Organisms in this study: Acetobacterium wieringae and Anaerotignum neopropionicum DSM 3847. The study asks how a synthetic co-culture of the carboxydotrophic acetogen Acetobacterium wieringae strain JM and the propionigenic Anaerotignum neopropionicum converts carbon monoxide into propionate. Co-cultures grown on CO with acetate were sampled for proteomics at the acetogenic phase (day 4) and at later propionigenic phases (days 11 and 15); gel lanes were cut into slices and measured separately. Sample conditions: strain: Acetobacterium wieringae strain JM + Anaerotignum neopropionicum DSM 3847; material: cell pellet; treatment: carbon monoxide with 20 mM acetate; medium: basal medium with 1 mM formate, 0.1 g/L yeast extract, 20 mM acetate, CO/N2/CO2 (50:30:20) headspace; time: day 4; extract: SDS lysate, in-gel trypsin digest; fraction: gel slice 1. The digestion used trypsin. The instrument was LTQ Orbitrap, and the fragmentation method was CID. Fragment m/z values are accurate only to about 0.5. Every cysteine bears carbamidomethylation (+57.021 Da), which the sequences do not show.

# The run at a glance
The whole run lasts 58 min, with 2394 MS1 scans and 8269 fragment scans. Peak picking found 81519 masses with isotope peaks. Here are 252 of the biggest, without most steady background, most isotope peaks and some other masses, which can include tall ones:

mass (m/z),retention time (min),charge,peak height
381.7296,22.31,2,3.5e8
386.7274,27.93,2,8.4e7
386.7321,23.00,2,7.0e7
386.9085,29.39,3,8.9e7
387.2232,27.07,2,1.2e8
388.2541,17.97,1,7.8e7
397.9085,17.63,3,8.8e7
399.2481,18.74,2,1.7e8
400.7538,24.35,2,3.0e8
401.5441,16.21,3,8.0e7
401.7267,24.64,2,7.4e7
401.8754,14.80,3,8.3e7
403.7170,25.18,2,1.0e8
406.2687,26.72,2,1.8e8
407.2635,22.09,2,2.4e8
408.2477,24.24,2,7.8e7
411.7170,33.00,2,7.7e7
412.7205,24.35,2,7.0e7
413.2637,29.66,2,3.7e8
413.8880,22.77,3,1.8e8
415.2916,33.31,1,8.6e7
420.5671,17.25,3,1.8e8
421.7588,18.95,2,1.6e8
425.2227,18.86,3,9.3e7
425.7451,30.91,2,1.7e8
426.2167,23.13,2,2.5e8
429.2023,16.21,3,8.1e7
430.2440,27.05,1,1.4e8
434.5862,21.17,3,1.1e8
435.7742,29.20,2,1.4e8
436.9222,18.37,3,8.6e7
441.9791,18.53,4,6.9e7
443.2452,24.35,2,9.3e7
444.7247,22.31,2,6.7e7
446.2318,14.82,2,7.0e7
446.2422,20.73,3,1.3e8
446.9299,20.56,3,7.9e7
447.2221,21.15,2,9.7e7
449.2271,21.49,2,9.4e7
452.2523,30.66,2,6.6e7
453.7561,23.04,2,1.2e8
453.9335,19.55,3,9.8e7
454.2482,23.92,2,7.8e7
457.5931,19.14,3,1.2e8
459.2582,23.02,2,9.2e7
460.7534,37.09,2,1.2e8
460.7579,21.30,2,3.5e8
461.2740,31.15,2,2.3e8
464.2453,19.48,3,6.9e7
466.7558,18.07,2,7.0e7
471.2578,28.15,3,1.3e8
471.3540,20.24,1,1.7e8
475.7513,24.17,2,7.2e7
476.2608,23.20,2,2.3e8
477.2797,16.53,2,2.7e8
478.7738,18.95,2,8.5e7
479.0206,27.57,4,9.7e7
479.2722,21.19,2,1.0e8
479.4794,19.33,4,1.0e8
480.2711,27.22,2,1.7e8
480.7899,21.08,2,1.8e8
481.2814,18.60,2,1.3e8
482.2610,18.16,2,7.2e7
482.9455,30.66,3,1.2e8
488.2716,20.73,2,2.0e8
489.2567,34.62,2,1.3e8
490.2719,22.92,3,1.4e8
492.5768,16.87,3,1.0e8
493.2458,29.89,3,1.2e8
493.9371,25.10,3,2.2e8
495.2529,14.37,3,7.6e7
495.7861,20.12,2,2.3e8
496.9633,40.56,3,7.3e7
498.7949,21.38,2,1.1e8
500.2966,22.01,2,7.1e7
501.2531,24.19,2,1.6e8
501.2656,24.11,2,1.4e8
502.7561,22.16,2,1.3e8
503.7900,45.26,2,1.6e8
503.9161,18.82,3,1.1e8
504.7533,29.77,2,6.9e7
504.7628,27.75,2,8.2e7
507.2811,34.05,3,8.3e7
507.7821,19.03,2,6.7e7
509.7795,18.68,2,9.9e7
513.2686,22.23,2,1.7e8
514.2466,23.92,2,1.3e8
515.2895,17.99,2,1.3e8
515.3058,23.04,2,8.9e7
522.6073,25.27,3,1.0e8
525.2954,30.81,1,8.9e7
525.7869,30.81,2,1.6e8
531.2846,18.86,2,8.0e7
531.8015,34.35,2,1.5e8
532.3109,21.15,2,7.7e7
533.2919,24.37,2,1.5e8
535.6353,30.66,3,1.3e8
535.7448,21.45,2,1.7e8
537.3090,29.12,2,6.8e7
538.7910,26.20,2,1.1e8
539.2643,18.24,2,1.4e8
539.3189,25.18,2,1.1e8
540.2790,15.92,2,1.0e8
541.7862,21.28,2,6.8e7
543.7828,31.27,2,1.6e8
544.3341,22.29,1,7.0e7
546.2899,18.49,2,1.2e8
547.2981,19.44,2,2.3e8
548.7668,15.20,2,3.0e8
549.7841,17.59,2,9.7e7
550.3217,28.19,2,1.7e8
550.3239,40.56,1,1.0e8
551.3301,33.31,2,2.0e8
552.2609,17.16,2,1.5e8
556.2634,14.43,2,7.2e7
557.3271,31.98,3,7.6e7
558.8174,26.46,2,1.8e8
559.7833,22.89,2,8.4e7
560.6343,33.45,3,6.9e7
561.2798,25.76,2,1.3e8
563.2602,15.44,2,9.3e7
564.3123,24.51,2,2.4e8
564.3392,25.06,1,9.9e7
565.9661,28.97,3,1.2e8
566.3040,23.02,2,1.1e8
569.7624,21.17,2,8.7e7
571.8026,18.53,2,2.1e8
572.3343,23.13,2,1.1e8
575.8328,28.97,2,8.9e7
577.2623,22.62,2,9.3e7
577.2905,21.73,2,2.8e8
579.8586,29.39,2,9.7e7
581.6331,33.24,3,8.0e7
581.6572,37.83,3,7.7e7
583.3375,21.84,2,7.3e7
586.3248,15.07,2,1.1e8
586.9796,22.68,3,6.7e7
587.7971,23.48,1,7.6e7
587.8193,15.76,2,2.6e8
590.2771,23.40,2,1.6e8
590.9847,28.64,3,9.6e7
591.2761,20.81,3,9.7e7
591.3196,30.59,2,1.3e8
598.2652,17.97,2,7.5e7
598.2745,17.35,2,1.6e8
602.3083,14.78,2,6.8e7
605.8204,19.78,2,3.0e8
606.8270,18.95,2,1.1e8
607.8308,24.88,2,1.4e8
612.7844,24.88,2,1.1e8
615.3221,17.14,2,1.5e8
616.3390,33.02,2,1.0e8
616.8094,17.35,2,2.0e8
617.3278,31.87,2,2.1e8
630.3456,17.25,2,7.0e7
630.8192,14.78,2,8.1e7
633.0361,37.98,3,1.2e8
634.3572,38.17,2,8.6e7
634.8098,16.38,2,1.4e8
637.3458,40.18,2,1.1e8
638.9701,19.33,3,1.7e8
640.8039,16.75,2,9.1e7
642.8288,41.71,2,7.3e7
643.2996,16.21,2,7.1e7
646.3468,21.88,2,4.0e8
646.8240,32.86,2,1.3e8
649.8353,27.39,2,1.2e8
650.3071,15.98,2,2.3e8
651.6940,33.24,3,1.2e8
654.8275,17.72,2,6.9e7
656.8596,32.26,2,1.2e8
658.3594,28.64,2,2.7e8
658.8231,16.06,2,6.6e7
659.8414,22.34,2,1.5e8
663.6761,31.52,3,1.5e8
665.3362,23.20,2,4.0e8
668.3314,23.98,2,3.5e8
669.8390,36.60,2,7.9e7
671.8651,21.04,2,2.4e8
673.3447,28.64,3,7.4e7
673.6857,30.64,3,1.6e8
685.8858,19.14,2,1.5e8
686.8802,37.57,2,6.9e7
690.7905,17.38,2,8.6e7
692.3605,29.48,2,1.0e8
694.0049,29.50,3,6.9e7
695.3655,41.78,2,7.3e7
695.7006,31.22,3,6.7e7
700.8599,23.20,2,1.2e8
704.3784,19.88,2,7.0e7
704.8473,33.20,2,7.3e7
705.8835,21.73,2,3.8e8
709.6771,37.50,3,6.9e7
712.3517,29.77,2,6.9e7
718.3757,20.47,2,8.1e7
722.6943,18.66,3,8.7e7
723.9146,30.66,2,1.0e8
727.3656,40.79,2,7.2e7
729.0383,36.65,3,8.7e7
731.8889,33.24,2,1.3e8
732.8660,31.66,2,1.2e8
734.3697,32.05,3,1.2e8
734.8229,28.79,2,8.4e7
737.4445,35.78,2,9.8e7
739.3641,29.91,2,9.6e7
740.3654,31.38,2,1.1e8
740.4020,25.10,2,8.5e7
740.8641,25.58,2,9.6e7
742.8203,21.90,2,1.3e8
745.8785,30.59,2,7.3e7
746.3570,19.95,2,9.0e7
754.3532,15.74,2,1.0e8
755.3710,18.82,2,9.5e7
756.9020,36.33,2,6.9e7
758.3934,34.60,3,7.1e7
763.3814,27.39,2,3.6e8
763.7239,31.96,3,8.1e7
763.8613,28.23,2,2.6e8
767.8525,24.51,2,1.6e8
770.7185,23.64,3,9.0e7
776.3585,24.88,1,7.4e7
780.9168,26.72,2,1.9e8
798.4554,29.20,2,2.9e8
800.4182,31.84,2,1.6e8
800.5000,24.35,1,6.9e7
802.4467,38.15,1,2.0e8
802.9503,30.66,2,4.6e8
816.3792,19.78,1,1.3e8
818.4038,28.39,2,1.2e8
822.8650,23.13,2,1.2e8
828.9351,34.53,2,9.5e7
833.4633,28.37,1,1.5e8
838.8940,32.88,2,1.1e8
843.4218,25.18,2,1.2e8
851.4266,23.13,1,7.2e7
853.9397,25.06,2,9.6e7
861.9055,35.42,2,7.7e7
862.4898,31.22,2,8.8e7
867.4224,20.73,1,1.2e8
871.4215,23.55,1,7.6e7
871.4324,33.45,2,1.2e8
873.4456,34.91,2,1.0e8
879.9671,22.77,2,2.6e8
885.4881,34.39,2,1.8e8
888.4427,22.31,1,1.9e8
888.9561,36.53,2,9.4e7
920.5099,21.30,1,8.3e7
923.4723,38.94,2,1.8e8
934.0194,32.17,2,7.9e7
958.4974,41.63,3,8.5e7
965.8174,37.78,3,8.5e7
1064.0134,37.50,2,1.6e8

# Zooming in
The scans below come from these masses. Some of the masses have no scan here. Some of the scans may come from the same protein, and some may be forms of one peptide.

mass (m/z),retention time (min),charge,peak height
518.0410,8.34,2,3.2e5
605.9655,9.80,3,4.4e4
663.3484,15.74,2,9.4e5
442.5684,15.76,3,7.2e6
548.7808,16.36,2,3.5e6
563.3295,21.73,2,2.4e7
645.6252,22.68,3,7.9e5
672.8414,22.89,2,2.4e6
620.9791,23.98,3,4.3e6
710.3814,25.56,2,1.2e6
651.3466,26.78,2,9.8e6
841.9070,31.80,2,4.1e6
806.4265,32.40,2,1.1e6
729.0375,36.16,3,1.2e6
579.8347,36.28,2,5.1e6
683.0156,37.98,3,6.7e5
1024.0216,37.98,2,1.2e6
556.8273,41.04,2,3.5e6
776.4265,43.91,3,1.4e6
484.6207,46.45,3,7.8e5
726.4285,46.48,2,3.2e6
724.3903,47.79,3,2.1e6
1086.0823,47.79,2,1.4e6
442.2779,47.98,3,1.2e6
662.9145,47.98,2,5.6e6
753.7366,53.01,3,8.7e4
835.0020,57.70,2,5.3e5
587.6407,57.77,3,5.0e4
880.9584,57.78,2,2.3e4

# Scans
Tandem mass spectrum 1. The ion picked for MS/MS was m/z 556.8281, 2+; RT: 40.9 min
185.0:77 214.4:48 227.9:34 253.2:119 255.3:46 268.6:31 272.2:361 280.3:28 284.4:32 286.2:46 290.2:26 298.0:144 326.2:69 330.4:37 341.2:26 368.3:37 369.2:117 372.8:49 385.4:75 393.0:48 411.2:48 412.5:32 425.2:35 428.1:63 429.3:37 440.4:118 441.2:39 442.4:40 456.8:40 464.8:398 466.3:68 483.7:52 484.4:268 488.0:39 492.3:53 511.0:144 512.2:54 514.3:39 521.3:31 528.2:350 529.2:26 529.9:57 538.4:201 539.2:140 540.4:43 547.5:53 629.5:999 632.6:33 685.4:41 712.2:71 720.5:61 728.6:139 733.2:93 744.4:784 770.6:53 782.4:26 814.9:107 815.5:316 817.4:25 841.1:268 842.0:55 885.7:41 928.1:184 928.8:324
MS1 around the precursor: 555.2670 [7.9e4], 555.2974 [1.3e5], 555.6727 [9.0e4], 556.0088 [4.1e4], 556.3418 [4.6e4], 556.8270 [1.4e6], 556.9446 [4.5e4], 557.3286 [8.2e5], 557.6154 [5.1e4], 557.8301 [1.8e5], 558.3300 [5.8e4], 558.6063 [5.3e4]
Hits:
- ALLADPFLPR, near certain, 99%
Source protein: FAD-dependent oxidoreductase (ACWI_28580, A0A1F2PE90)
Peak labels: [(629.5, "y(5)"), (744.4, "y(6)"), (464.8, "y(8)++"), (272.2, "y(2)"), (928.8, "y(8)"), (815.5, "y(7)"), (484.4, "b(5)"), (298.0, "b(3)"), (728.6, "b(7)"), (369.2, "b(4)"), (385.4, "y(3)"), (466.3, "b(5)-H2O"), (514.3, "y(4)-H2O"), (368.3, "y(3)-NH3"), (280.3, "b(3)-H2O"), (341.2, "a(4)")]

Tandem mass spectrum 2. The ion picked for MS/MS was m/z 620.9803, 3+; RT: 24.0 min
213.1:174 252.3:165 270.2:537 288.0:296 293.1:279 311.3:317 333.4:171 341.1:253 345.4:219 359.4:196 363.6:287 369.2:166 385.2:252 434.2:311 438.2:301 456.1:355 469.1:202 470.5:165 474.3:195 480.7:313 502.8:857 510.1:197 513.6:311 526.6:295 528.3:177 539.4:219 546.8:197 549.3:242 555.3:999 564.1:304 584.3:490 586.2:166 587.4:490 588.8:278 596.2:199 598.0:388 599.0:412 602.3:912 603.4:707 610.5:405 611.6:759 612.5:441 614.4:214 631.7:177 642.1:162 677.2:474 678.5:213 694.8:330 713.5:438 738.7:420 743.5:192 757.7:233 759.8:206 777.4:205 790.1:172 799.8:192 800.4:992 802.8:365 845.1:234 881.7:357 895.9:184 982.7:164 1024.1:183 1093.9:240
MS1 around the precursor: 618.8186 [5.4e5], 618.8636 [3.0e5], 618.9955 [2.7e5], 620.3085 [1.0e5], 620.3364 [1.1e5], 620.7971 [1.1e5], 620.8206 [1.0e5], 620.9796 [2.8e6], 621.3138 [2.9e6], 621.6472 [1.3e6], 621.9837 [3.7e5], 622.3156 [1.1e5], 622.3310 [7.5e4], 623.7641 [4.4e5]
Hits:
- VYISSDTDKVLNESYK, toss-up, 45%
- none of these, toss-up, 55%
Source protein: Chaperone protein ClpB (clpB, A0ABY6HJ26), if the peptide is right
Peak labels: [(611.6, "b(11)++"), (599.0, "y(10)++"), (881.7, "y(15)++"), (438.2, "y(11)+++"), (293.1, "y(2)-NH3"), (539.4, "y(9)-H2O++"), (743.5, "y(13)++"), (799.8, "y(14)++")]

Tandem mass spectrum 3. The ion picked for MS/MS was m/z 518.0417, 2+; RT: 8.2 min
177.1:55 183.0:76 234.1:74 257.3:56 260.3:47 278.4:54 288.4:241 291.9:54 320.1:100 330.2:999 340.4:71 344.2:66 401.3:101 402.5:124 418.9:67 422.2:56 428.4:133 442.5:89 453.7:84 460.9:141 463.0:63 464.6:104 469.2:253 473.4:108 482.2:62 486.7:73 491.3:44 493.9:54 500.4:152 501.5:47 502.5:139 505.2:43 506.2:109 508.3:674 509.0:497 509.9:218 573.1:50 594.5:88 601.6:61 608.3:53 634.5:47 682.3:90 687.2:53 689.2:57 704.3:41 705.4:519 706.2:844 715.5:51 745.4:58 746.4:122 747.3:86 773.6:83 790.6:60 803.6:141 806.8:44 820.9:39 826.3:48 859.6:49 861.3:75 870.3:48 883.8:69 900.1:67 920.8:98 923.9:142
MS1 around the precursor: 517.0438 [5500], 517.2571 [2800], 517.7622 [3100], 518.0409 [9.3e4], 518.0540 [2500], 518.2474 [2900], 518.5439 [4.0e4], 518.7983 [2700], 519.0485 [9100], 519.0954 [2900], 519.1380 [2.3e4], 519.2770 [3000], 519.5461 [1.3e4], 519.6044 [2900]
Hits: unidentified

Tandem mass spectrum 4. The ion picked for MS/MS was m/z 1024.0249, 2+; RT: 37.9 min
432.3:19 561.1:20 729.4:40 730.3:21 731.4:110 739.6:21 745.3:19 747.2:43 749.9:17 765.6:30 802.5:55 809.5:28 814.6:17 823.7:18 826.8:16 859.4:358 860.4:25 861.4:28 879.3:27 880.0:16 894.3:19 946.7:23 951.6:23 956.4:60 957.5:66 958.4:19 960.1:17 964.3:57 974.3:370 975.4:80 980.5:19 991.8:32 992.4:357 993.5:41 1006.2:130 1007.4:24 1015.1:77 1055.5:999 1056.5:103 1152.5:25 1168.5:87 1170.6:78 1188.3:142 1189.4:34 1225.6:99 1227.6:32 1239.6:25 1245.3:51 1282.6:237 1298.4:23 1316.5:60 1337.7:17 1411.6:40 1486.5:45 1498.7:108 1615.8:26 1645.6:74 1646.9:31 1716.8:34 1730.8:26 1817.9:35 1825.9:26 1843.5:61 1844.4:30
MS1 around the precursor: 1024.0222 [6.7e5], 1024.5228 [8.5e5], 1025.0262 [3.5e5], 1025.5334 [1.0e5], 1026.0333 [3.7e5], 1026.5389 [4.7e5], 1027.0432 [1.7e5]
Hits:
- TQTAFSEGGLPVGAGLEDLGK, near certain, 99%
Source protein: Iron-sulfur cluster assembly scaffold protein (FXB42_11935, A0A5D0WL89)
Peak labels: [(1055.5, "y(11)"), (974.3, "b(10)-H2O"), (859.4, "y(9)"), (992.4, "b(10)"), (1282.6, "y(14)"), (1188.3, "b(12)"), (731.4, "y(7)"), (1498.7, "y(16)"), (1056.5, "y(11) iso1"), (1225.6, "y(13)"), (1168.5, "y(12)"), (1170.6, "b(12)-H2O"), (1015.1, "parent-H2O++"), (1645.6, "y(17)"), (1316.5, "b(14)"), (802.5, "y(8)"), (1245.3, "b(13)"), (1486.5, "b(16)"), (747.2, "b(7)-H2O"), (993.5, "b(10) iso1"), (1411.6, "y(15)"), (1817.9, "y(19)"), (1189.4, "b(12) iso1"), (1716.8, "y(18)"), (1227.6, "b(13)-H2O"), (861.4, "b(9)-H2O"), (879.3, "b(9)"), (1825.9, "b(19)-H2O"), (1615.8, "b(17)"), (1730.8, "b(18)"), (860.4, "y(9) iso1"), (561.1, "y(5)")]

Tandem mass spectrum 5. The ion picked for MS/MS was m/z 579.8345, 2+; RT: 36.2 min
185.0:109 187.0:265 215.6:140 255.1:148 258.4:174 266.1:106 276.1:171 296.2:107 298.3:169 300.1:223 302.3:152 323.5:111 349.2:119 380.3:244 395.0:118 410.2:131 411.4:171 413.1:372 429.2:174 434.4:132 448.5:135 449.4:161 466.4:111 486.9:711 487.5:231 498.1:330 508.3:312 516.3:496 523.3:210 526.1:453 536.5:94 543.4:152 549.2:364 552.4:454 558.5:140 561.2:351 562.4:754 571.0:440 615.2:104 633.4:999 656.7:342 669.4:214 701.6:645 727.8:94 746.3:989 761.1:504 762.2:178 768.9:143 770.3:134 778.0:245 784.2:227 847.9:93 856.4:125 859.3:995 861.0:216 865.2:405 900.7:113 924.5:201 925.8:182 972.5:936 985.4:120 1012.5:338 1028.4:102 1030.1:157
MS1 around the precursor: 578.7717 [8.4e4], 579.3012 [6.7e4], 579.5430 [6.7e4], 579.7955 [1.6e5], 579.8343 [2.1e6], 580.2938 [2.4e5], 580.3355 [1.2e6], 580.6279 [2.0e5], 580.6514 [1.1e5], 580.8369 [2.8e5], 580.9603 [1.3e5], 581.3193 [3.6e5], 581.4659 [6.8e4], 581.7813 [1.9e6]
Hits:
- SVILLDEIEK, near certain, 99%
Source protein: Chaperone protein ClpB (clpB, A0ABY6HJ26)
Peak labels: [(633.4, "y(5)"), (859.3, "y(7)"), (746.3, "y(6)"), (972.5, "y(8)"), (486.9, "y(8)++"), (526.1, "b(5)"), (571.0, "parent-H2O++"), (413.1, "b(4)"), (1012.5, "b(9)"), (508.3, "b(5)-H2O"), (187.0, "b(2)"), (300.1, "b(3)"), (276.1, "y(2)"), (770.3, "b(7)"), (395.0, "b(4)-H2O"), (615.2, "y(5)-H2O")]

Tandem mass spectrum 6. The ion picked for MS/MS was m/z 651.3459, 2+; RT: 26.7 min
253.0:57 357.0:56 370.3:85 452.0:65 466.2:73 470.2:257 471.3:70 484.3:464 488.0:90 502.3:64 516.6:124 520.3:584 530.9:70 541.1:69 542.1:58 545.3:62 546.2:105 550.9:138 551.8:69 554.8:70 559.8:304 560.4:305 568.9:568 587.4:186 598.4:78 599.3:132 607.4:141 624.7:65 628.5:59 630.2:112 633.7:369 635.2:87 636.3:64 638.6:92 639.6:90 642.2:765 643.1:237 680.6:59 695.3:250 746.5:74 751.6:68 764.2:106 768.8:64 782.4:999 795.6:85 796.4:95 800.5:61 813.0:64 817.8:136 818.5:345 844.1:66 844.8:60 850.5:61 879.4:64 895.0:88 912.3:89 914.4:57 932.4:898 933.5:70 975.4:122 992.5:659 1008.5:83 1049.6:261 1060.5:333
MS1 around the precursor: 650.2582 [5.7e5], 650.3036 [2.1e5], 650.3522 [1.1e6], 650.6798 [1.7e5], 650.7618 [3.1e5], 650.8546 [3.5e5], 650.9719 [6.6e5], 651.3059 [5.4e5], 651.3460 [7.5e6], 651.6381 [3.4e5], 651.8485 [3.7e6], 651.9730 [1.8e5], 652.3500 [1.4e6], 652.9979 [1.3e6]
Hits:
- AGIKNPNSPIGSF, near certain, 99%
Source protein: Chaperone protein ClpB (clpB, A0ABY6HJ26)
Peak labels: [(782.4, "b(8)"), (932.4, "y(9)"), (642.2, "parent-H2O++"), (992.5, "b(10)"), (520.3, "y(5)"), (568.9, "b(12)++"), (484.3, "b(5)"), (818.5, "y(8)"), (1060.5, "y(10)"), (1049.6, "b(11)"), (695.3, "b(7)"), (587.4, "y(11)++"), (607.4, "y(6)"), (370.3, "b(4)"), (530.9, "y(10)++"), (933.5, "y(9) iso1"), (879.4, "b(9)"), (502.3, "y(5)-H2O"), (800.5, "y(8)-H2O"), (914.4, "y(9)-H2O")]

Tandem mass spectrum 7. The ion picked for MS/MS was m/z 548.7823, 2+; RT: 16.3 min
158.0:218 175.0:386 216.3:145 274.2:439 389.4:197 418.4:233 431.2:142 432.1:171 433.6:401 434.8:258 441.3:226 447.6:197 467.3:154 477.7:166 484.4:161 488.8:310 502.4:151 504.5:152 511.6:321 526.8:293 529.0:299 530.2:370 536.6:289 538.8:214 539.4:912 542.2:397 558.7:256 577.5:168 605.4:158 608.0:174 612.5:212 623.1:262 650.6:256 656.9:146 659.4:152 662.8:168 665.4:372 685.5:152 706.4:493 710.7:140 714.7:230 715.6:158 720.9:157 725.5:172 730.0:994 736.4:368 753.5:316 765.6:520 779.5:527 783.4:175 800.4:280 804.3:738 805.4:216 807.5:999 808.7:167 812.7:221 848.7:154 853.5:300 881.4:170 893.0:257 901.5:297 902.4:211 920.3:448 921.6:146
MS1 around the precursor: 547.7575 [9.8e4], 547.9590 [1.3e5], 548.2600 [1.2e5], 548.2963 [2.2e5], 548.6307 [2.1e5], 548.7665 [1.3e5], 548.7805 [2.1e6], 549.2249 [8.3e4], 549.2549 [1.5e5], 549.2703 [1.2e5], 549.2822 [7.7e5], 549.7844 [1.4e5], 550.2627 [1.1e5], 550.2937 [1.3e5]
Hits:
- FGRAEDFVR, long shot, 35%
- none of these, likely, 65%
Source protein: Dipicolinate synthase subunit B (dpaB, A0A136WF88, Anaerotignum neopropionicum), if the peptide is right
Peak labels: [(274.2, "y(2)"), (175.0, "y(1)"), (665.4, "y(5)"), (736.4, "y(6)"), (659.4, "b(6)-NH3")]

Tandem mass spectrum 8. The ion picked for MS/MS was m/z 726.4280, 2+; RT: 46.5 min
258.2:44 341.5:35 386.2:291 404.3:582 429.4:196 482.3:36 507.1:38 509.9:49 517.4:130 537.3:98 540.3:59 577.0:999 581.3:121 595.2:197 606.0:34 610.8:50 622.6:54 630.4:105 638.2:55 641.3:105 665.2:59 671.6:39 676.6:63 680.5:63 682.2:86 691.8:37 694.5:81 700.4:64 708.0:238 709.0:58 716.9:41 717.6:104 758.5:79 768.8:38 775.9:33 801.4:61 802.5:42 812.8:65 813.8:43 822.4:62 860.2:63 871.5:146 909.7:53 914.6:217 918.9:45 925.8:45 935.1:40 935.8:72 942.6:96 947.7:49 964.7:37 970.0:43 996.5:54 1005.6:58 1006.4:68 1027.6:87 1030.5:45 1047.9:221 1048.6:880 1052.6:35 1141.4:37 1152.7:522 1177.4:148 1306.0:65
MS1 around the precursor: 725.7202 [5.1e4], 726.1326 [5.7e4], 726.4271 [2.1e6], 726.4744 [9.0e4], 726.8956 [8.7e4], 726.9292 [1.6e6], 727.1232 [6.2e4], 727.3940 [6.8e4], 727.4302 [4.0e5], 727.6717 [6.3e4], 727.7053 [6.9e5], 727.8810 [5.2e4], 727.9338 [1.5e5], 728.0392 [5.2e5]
Hits:
- GLEPLALQILEQK, near certain, 99%
Source protein: RNA-binding transcriptional accessory protein (FXB42_12485, A0A5D0WLG8)
Peak labels: [(577.0, "y(10)++"), (1048.6, "b(10)"), (404.3, "y(3)"), (1152.7, "y(10)"), (386.2, "y(3)-H2O"), (871.5, "y(7)"), (517.4, "y(4)"), (581.3, "b(6)"), (630.4, "y(5)"), (717.6, "parent-H2O++"), (942.6, "y(8)"), (694.5, "b(7)"), (758.5, "y(6)"), (822.4, "b(8)"), (258.2, "y(2)-NH3"), (482.3, "a(5)")]

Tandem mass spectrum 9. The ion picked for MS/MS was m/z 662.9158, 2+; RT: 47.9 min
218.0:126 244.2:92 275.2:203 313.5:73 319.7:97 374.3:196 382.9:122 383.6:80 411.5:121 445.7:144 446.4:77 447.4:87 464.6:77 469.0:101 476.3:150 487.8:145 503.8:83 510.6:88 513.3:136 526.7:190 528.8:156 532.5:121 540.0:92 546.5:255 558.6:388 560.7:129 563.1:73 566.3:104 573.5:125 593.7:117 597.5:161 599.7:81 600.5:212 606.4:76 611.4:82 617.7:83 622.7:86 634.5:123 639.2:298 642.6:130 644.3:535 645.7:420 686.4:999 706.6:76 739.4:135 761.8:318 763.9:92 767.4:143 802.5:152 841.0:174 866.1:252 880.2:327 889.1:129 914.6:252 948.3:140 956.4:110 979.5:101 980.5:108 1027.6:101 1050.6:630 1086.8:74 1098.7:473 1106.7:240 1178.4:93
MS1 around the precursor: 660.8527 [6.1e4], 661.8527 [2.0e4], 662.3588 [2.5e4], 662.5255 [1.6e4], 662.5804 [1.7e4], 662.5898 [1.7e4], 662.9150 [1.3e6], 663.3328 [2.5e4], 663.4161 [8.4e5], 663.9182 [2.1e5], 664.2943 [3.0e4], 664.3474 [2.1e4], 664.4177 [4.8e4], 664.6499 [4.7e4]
Hits:
- IIALDLGALVAGAK, near certain, 99%
Source protein: Chaperone protein ClpB (clpB, A0ABY6HJ26)
Peak labels: [(686.4, "y(8)"), (1050.6, "b(11)"), (1098.7, "y(12)"), (558.6, "y(6)"), (639.2, "b(6)"), (914.6, "y(10)"), (275.2, "y(3)"), (767.4, "b(8)"), (218.0, "y(2)"), (411.5, "b(4)"), (979.5, "b(10)"), (1027.6, "y(11)"), (611.4, "a(6)"), (606.4, "y(13)++")]

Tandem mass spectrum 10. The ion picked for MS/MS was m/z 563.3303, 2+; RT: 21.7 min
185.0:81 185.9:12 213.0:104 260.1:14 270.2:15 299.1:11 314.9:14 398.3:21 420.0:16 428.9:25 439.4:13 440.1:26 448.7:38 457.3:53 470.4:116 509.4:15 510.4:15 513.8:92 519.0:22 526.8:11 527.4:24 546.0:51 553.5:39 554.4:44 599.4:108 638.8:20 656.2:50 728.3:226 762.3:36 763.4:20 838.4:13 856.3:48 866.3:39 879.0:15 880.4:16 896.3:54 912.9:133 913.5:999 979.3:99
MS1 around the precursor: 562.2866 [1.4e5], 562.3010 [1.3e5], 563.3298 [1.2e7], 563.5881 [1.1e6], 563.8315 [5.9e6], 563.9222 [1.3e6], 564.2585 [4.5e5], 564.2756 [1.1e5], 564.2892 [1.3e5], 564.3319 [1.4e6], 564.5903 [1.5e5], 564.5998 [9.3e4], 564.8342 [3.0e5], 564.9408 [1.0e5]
Hits:
- VIGQEEPILK, near certain, 99%
Source protein: Chaperone protein ClpB (clpB, A0ABY6HJ26)
Peak labels: [(913.5, "y(8)"), (728.3, "y(6)"), (470.4, "y(4)"), (599.4, "y(5)"), (213.0, "b(2)"), (979.3, "b(9)"), (513.8, "y(9)++"), (185.0, "a(2)"), (896.3, "y(8)-NH3"), (457.3, "y(8)++"), (656.2, "b(6)"), (856.3, "y(7)"), (554.4, "parent-H2O++"), (866.3, "b(8)"), (428.9, "y(7)++"), (527.4, "b(5)"), (398.3, "b(4)"), (260.1, "y(2)")]

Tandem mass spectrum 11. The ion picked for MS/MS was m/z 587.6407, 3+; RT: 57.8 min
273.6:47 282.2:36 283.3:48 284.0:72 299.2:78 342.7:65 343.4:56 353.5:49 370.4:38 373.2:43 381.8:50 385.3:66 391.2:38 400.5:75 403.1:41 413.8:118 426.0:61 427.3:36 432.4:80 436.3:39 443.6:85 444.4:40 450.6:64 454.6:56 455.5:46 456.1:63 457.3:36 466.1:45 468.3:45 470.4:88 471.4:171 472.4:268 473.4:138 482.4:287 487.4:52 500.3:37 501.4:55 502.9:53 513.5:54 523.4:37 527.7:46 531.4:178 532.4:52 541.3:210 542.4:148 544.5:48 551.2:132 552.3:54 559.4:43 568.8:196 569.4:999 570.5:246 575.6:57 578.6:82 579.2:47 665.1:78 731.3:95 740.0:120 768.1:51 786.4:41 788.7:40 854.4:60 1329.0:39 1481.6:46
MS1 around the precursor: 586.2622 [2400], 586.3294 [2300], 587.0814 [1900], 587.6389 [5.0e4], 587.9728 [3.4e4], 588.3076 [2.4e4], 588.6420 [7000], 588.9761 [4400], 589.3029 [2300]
Hits:
- LESDLVEIMEAVIDGK, very likely, 90%
Source protein: Phosphoribosylamine--glycine ligase (purD, A0ABY6HIW1)
Peak labels: [(541.3, "b(5)-NH3"), (531.4, "y(5)"), (731.3, "y(7)"), (432.4, "y(4)"), (532.4, "y(5) iso1"), (786.4, "b(7)"), (427.3, "b(4)-H2O")]

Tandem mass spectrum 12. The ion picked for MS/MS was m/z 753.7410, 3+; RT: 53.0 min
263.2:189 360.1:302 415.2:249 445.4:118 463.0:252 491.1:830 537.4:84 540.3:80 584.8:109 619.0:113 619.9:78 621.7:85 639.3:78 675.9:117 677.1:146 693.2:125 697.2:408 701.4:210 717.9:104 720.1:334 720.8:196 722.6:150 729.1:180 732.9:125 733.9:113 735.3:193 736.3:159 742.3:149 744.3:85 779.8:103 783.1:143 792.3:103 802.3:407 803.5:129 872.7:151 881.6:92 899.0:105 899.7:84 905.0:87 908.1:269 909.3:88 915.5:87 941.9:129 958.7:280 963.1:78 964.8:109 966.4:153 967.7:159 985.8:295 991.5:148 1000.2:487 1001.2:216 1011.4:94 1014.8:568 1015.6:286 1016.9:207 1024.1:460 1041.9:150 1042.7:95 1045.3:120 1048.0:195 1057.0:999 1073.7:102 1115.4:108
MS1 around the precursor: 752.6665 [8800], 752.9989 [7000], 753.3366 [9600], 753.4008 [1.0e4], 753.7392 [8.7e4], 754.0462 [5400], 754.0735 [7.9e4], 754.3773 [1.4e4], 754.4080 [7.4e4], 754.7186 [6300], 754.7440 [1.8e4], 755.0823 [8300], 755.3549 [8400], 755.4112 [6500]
Hits:
- VILVDDMIDTAGTITNAANALK, very likely, 90%
Source protein: Ribose-phosphate pyrophosphokinase (prs_2, A0A136WBG1, Anaerotignum neopropionicum)
Peak labels: [(1057.0, "b(21)++"), (1014.8, "b(9)"), (1024.1, "y(20)++"), (908.1, "b(18)++"), (701.4, "y(7)"), (1016.9, "y(10)"), (967.7, "y(19)++"), (872.7, "b(17)++"), (445.4, "y(4)"), (1073.7, "y(11)"), (881.6, "b(8)-H2O"), (915.5, "y(9)"), (537.4, "y(11)++"), (899.7, "b(8)")]

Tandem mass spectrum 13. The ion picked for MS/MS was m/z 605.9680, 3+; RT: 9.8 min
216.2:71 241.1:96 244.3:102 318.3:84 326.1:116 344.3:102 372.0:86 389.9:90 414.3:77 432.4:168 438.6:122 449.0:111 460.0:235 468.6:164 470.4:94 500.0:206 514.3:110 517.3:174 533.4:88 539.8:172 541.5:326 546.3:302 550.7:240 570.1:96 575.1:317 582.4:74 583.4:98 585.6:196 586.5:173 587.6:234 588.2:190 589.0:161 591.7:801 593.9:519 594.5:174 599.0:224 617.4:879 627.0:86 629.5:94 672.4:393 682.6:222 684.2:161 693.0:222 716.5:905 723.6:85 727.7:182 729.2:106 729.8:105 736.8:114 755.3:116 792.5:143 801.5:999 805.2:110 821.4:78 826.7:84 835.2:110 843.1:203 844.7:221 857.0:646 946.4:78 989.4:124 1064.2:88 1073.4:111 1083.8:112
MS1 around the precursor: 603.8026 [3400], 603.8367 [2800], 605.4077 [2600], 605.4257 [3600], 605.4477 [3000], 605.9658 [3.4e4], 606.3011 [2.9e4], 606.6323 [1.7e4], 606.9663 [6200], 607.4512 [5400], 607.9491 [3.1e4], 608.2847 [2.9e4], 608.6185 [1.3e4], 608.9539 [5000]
Hits:
- LTEEQKQNEVANQER, near certain, 99%
Source protein: Chromosome partition protein Smc (smc, A0A136WD93, Anaerotignum neopropionicum)
Peak labels: [(801.5, "y(13)++"), (716.5, "y(6)"), (617.4, "y(5)"), (672.4, "y(11)++"), (546.3, "y(4)"), (550.7, "b(9)++"), (693.0, "b(12)++"), (432.4, "y(3)"), (326.1, "b(3)-H2O"), (736.8, "y(12)++"), (344.3, "b(3)"), (583.4, "b(5)-H2O"), (627.0, "b(11)-H2O++"), (821.4, "b(14)++")]

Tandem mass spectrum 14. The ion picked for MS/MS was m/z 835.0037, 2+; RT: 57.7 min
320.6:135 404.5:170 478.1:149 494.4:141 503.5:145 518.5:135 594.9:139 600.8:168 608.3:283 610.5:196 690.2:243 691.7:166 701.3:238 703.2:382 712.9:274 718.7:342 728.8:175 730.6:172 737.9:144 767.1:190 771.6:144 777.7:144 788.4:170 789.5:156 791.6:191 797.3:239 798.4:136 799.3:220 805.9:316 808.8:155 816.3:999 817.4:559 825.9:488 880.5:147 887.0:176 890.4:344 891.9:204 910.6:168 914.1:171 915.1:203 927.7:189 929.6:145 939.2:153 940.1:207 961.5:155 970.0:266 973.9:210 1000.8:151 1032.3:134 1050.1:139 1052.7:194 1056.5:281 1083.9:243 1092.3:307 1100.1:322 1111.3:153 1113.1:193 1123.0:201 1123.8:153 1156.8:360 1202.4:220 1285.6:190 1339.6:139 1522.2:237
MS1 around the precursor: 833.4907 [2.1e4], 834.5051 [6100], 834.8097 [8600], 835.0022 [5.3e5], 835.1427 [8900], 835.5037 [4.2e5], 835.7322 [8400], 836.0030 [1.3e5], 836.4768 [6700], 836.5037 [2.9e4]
Hits: unidentified

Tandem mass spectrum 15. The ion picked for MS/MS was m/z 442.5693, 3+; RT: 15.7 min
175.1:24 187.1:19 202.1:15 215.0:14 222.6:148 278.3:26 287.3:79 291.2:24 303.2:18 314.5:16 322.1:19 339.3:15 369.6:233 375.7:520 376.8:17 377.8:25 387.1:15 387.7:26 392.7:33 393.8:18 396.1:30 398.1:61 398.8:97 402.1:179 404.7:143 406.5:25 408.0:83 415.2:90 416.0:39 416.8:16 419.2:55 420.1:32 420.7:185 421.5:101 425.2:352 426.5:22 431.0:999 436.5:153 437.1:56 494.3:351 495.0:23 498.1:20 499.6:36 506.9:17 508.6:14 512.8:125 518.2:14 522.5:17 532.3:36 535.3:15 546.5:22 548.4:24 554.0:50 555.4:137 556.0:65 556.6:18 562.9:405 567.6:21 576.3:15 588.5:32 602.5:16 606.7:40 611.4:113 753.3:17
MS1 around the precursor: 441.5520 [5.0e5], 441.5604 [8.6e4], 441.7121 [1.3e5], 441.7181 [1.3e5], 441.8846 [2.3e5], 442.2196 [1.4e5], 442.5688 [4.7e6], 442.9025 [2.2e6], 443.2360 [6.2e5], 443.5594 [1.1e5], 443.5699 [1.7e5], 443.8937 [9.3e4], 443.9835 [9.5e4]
Hits:
- NSHTIAEELRR, very likely, 95%
Source protein: Chaperone protein ClpB (clpB, A0ABY6HJ26)
Peak labels: [(375.7, "y(9)+++"), (562.9, "y(9)++"), (494.3, "y(8)++"), (222.6, "y(3)++"), (404.7, "y(10)+++"), (555.4, "y(4)-H2O"), (175.1, "y(1)")]

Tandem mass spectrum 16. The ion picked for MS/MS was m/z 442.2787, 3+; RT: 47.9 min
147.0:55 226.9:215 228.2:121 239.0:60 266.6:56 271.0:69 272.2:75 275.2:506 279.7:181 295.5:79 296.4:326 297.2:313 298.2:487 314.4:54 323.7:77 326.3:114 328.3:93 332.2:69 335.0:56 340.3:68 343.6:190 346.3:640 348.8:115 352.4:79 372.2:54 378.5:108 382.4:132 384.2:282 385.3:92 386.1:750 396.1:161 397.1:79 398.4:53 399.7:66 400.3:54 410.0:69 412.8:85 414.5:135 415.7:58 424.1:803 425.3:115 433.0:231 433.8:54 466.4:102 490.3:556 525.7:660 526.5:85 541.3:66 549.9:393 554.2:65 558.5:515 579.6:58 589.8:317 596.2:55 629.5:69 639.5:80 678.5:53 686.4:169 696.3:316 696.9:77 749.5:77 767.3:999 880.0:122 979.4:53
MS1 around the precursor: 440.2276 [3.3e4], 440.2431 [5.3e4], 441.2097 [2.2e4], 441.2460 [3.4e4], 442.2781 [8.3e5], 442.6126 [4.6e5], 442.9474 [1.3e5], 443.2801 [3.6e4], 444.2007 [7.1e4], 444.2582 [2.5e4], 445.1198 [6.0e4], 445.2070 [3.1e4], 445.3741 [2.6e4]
Same neutral mass as scan 9, in a different charge state and at about the same time. Recurring here: that scan's b(6), b(8), y(3), y(6) and y(8).
Hits:
- IIALDLGALVAGAK, near certain, 99%
Source protein: Chaperone protein ClpB (clpB, A0ABY6HJ26)
Peak labels: [(767.3, "b(8)"), (525.7, "b(11)++"), (346.3, "y(4)"), (490.3, "b(10)++"), (558.5, "y(6)"), (275.2, "y(3)"), (298.2, "b(3)"), (549.9, "y(12)++"), (589.8, "b(13)++"), (696.3, "b(7)"), (384.2, "b(8)++"), (226.9, "b(2)"), (343.6, "y(8)++"), (279.7, "y(6)++"), (686.4, "y(8)"), (348.8, "b(7)++"), (328.3, "y(4)-H2O"), (639.5, "b(6)"), (749.5, "b(8)-H2O"), (629.5, "y(7)"), (147.0, "y(1)"), (400.3, "y(9)++"), (678.5, "b(7)-H2O")]

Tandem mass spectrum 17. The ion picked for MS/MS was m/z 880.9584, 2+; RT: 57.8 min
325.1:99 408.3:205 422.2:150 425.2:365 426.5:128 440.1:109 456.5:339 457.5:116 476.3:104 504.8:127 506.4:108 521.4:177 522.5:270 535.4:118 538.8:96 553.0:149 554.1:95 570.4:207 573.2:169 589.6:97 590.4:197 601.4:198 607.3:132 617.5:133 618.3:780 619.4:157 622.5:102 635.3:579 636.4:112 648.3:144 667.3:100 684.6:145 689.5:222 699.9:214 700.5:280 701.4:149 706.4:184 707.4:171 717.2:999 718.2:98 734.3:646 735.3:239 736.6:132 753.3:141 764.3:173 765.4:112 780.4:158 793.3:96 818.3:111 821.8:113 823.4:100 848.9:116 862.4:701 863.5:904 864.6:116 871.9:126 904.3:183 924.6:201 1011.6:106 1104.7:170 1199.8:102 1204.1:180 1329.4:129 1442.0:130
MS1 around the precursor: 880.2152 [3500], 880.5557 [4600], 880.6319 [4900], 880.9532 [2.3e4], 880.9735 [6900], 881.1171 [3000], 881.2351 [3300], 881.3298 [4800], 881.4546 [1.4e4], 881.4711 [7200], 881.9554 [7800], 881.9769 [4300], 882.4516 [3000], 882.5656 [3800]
Hits:
- LESDLVEIMEAVIDGK, toss-up, 50%
- DLNINPDDRLKTMSK at M+1, long shot, 15%
- none of these, long shot, 35%
Source protein: Phosphoribosylamine--glycine ligase (purD, A0ABY6HIW1), if the peptide is right
Peak labels for the first candidate: [(862.4, "y(8)"), (1104.7, "y(10)"), (553.0, "y(10)++"), (871.9, "parent-H2O++")]

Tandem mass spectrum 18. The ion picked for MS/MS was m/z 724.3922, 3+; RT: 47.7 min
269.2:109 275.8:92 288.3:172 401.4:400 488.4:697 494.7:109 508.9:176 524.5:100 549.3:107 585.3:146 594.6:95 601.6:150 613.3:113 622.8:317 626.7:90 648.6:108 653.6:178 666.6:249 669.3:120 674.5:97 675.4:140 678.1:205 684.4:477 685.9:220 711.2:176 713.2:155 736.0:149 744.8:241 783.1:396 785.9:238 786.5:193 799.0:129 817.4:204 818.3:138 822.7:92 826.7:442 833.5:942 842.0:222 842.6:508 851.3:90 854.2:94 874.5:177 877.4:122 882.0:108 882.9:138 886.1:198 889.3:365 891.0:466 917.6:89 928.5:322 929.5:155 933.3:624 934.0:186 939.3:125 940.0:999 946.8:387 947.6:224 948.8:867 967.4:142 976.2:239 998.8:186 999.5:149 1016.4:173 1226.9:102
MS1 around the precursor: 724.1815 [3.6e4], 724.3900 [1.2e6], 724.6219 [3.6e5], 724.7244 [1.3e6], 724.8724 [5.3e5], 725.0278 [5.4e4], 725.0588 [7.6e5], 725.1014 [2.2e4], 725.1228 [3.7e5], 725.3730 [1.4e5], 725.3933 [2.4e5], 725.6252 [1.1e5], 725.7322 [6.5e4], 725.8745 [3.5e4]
Hits:
- FQPVLVDEPTVEDTISILR, near certain, 99%
Source protein: Chaperone protein ClpB (clpB, A0ABY6HJ26)
Peak labels: [(833.5, "b(15)-H2O++"), (948.8, "y(17)++"), (488.4, "y(4)"), (842.6, "b(15)++"), (684.4, "b(6)"), (401.4, "y(3)"), (946.8, "y(8)"), (928.5, "b(8)"), (622.8, "y(11)++"), (744.8, "y(13)++"), (785.9, "b(14)++"), (947.6, "y(8) iso1"), (678.1, "b(12)++ or y(12)-H2O++"), (886.1, "b(16)++"), (288.3, "y(2)"), (601.6, "y(5)"), (613.3, "b(11)++ or y(11)-H2O++")]

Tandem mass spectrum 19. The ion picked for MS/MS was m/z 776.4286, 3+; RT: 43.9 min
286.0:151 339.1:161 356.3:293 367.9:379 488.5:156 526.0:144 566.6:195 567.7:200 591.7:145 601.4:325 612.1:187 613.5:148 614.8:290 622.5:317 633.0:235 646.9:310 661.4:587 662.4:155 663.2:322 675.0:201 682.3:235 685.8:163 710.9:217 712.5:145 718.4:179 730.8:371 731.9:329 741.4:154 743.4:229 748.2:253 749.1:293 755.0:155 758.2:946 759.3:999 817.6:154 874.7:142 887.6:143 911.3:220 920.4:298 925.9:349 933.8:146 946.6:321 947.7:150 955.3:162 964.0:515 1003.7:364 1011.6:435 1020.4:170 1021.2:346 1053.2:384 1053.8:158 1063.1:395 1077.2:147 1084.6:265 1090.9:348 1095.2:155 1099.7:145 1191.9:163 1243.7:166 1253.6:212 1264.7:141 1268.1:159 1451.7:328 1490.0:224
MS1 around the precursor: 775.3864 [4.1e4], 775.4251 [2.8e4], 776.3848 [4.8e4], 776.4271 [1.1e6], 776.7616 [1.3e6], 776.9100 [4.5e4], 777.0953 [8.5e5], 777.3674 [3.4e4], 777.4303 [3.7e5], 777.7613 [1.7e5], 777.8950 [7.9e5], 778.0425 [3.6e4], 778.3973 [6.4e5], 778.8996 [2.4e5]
Compared with scan 18, the neutral mass is about 156.11 Da heavier. The peaks in common include that scan's y(4), y(5), y(8) and y(11)++. Moved by the same mass, divided by the ion's charge: scan 18's b(8) to 1084.6 (b(9) here), b(15)++ to 920.4 (b(16)++ here), b(16)++ to 964.0 (b(17)++ here).
Hits:
- RFQPVLVDEPTVEDTISILR, near certain, 98%
Source protein: Chaperone protein ClpB (clpB, A0ABY6HJ26)
Peak labels: [(964.0, "b(17)++"), (1011.6, "b(18)-H2O++"), (601.4, "y(5)"), (946.6, "y(8)"), (622.5, "y(11)++"), (920.4, "b(16)++"), (1084.6, "b(9)"), (633.0, "b(11)-H2O++"), (1020.4, "b(18)++"), (1243.7, "y(11)"), (488.5, "y(4)"), (817.6, "y(7)"), (741.4, "b(6)"), (947.7, "y(8) iso1"), (613.5, "y(11)-H2O++"), (1077.2, "b(19)++ or y(19)-H2O++"), (591.7, "b(10)++"), (1264.7, "b(11)-H2O")]

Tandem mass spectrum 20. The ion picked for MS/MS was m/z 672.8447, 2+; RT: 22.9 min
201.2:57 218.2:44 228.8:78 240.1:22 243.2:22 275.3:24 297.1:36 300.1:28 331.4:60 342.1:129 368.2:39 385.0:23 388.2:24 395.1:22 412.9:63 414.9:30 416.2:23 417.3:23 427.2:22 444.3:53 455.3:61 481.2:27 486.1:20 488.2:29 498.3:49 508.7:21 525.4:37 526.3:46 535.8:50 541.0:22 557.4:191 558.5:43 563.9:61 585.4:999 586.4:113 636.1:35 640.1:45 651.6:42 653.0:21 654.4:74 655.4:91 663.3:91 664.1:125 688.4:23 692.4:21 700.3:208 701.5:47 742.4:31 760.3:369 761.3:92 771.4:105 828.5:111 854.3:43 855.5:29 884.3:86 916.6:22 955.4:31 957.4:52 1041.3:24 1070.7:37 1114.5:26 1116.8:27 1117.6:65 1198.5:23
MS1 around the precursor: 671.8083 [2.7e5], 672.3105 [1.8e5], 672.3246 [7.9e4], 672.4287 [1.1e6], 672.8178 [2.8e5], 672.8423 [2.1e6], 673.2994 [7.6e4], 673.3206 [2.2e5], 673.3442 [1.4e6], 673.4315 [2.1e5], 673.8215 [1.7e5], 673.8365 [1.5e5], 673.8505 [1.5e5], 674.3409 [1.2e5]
Hits:
- (pyro)-QYIEKDPALER, near certain, 99%
Source protein: Chaperone protein ClpB (clpB, A0ABY6HJ26)
Peak labels: [(585.4, "y(5)"), (760.3, "b(6)"), (700.3, "y(6)"), (342.1, "y(6)-H2O++ or y(6)-NH3++"), (586.4, "y(5) iso1"), (828.5, "y(7)"), (761.3, "b(6) iso1"), (957.4, "y(8)"), (535.8, "y(9)++"), (701.5, "y(6) iso1"), (1070.7, "y(9)"), (488.2, "y(4)"), (388.2, "b(3)")]

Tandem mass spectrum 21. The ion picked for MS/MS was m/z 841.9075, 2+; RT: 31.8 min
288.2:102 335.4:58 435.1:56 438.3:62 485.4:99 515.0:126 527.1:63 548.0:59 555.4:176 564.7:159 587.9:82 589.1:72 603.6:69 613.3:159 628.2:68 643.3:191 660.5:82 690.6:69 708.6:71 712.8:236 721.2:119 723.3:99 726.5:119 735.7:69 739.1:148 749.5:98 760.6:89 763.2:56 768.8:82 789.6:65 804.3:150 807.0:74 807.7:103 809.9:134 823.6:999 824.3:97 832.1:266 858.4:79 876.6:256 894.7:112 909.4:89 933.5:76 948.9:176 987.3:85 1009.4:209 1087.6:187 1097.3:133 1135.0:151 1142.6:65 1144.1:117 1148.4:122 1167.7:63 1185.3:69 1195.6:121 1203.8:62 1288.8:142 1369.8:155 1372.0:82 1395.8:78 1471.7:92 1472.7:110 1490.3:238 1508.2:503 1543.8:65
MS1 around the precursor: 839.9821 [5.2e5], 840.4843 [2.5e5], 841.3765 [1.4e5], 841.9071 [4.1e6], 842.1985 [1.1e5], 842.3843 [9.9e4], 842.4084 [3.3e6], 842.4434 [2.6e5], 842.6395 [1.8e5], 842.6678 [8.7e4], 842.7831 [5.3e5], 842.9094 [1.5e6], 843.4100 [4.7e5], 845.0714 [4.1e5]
Hits:
- AVAATLFDSEENM(ox)IR, near certain, 99%
Source protein: Chaperone protein ClpB (clpB, A0ABY6HJ26)
Peak labels: [(1009.4, "y(8)"), (288.2, "y(2)"), (858.4, "b(9)-H2O"), (1395.8, "b(13)"), (527.1, "b(6)"), (435.1, "y(3)")]

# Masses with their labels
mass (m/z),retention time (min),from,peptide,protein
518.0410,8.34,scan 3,unassigned,-
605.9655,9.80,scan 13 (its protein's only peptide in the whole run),LTEEQKQNEVANQER,smc (rests on one peptide)
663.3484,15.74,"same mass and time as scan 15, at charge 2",NSHTIAEELRR,clpB
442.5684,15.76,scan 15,NSHTIAEELRR,clpB
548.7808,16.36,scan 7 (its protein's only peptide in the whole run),FGRAEDFVR (only a guess),"dpaB, if the peptide is right (rests on one peptide)"
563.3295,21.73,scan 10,VIGQEEPILK,clpB
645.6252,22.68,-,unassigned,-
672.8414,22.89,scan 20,(pyro)-QYIEKDPALER,clpB
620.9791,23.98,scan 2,VYISSDTDKVLNESYK (only a guess),"clpB, if the peptide is right"
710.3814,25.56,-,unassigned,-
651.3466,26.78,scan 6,AGIKNPNSPIGSF,clpB
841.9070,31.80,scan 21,AVAATLFDSEENM(ox)IR,clpB
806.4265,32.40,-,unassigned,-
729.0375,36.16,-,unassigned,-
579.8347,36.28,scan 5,SVILLDEIEK,clpB
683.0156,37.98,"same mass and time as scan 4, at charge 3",TQTAFSEGGLPVGAGLEDLGK,Iron-sulfur cluster assembly scaffold protein (A0A5D0WL89)
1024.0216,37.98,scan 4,TQTAFSEGGLPVGAGLEDLGK,Iron-sulfur cluster assembly scaffold protein (A0A5D0WL89)
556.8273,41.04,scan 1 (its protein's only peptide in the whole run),ALLADPFLPR,FAD-dependent oxidoreductase (A0A1F2PE90) (rests on one peptide)
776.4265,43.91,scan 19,RFQPVLVDEPTVEDTISILR,clpB
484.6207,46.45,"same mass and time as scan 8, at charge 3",GLEPLALQILEQK,RNA-binding transcriptional accessory protein (A0A5D0WLG8)
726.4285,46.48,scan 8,GLEPLALQILEQK,RNA-binding transcriptional accessory protein (A0A5D0WLG8)
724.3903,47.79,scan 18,FQPVLVDEPTVEDTISILR,clpB
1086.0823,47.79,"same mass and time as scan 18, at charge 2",FQPVLVDEPTVEDTISILR,clpB
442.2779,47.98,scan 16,IIALDLGALVAGAK,clpB
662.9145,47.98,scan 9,IIALDLGALVAGAK,clpB
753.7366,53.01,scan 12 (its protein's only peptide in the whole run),VILVDDMIDTAGTITNAANALK,Ribose-phosphate pyrophosphokinase (A0A136WBG1) (rests on one peptide)
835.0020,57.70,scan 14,unassigned,-
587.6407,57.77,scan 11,LESDLVEIMEAVIDGK,purD
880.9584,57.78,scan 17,LESDLVEIMEAVIDGK (uncertain),"purD, if the peptide is right"

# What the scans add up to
- Scans 5, 6, 9, 10, 15, 16, 18, 19, 20 and 21: 9 peptides of Chaperone protein ClpB (clpB, A0ABY6HJ26). These scans cover residues 56-66, 242-255, 326-356, 578-587, 597-609, 625-639 and 680-689 of its 867 residues. Scan 2 may belong here too.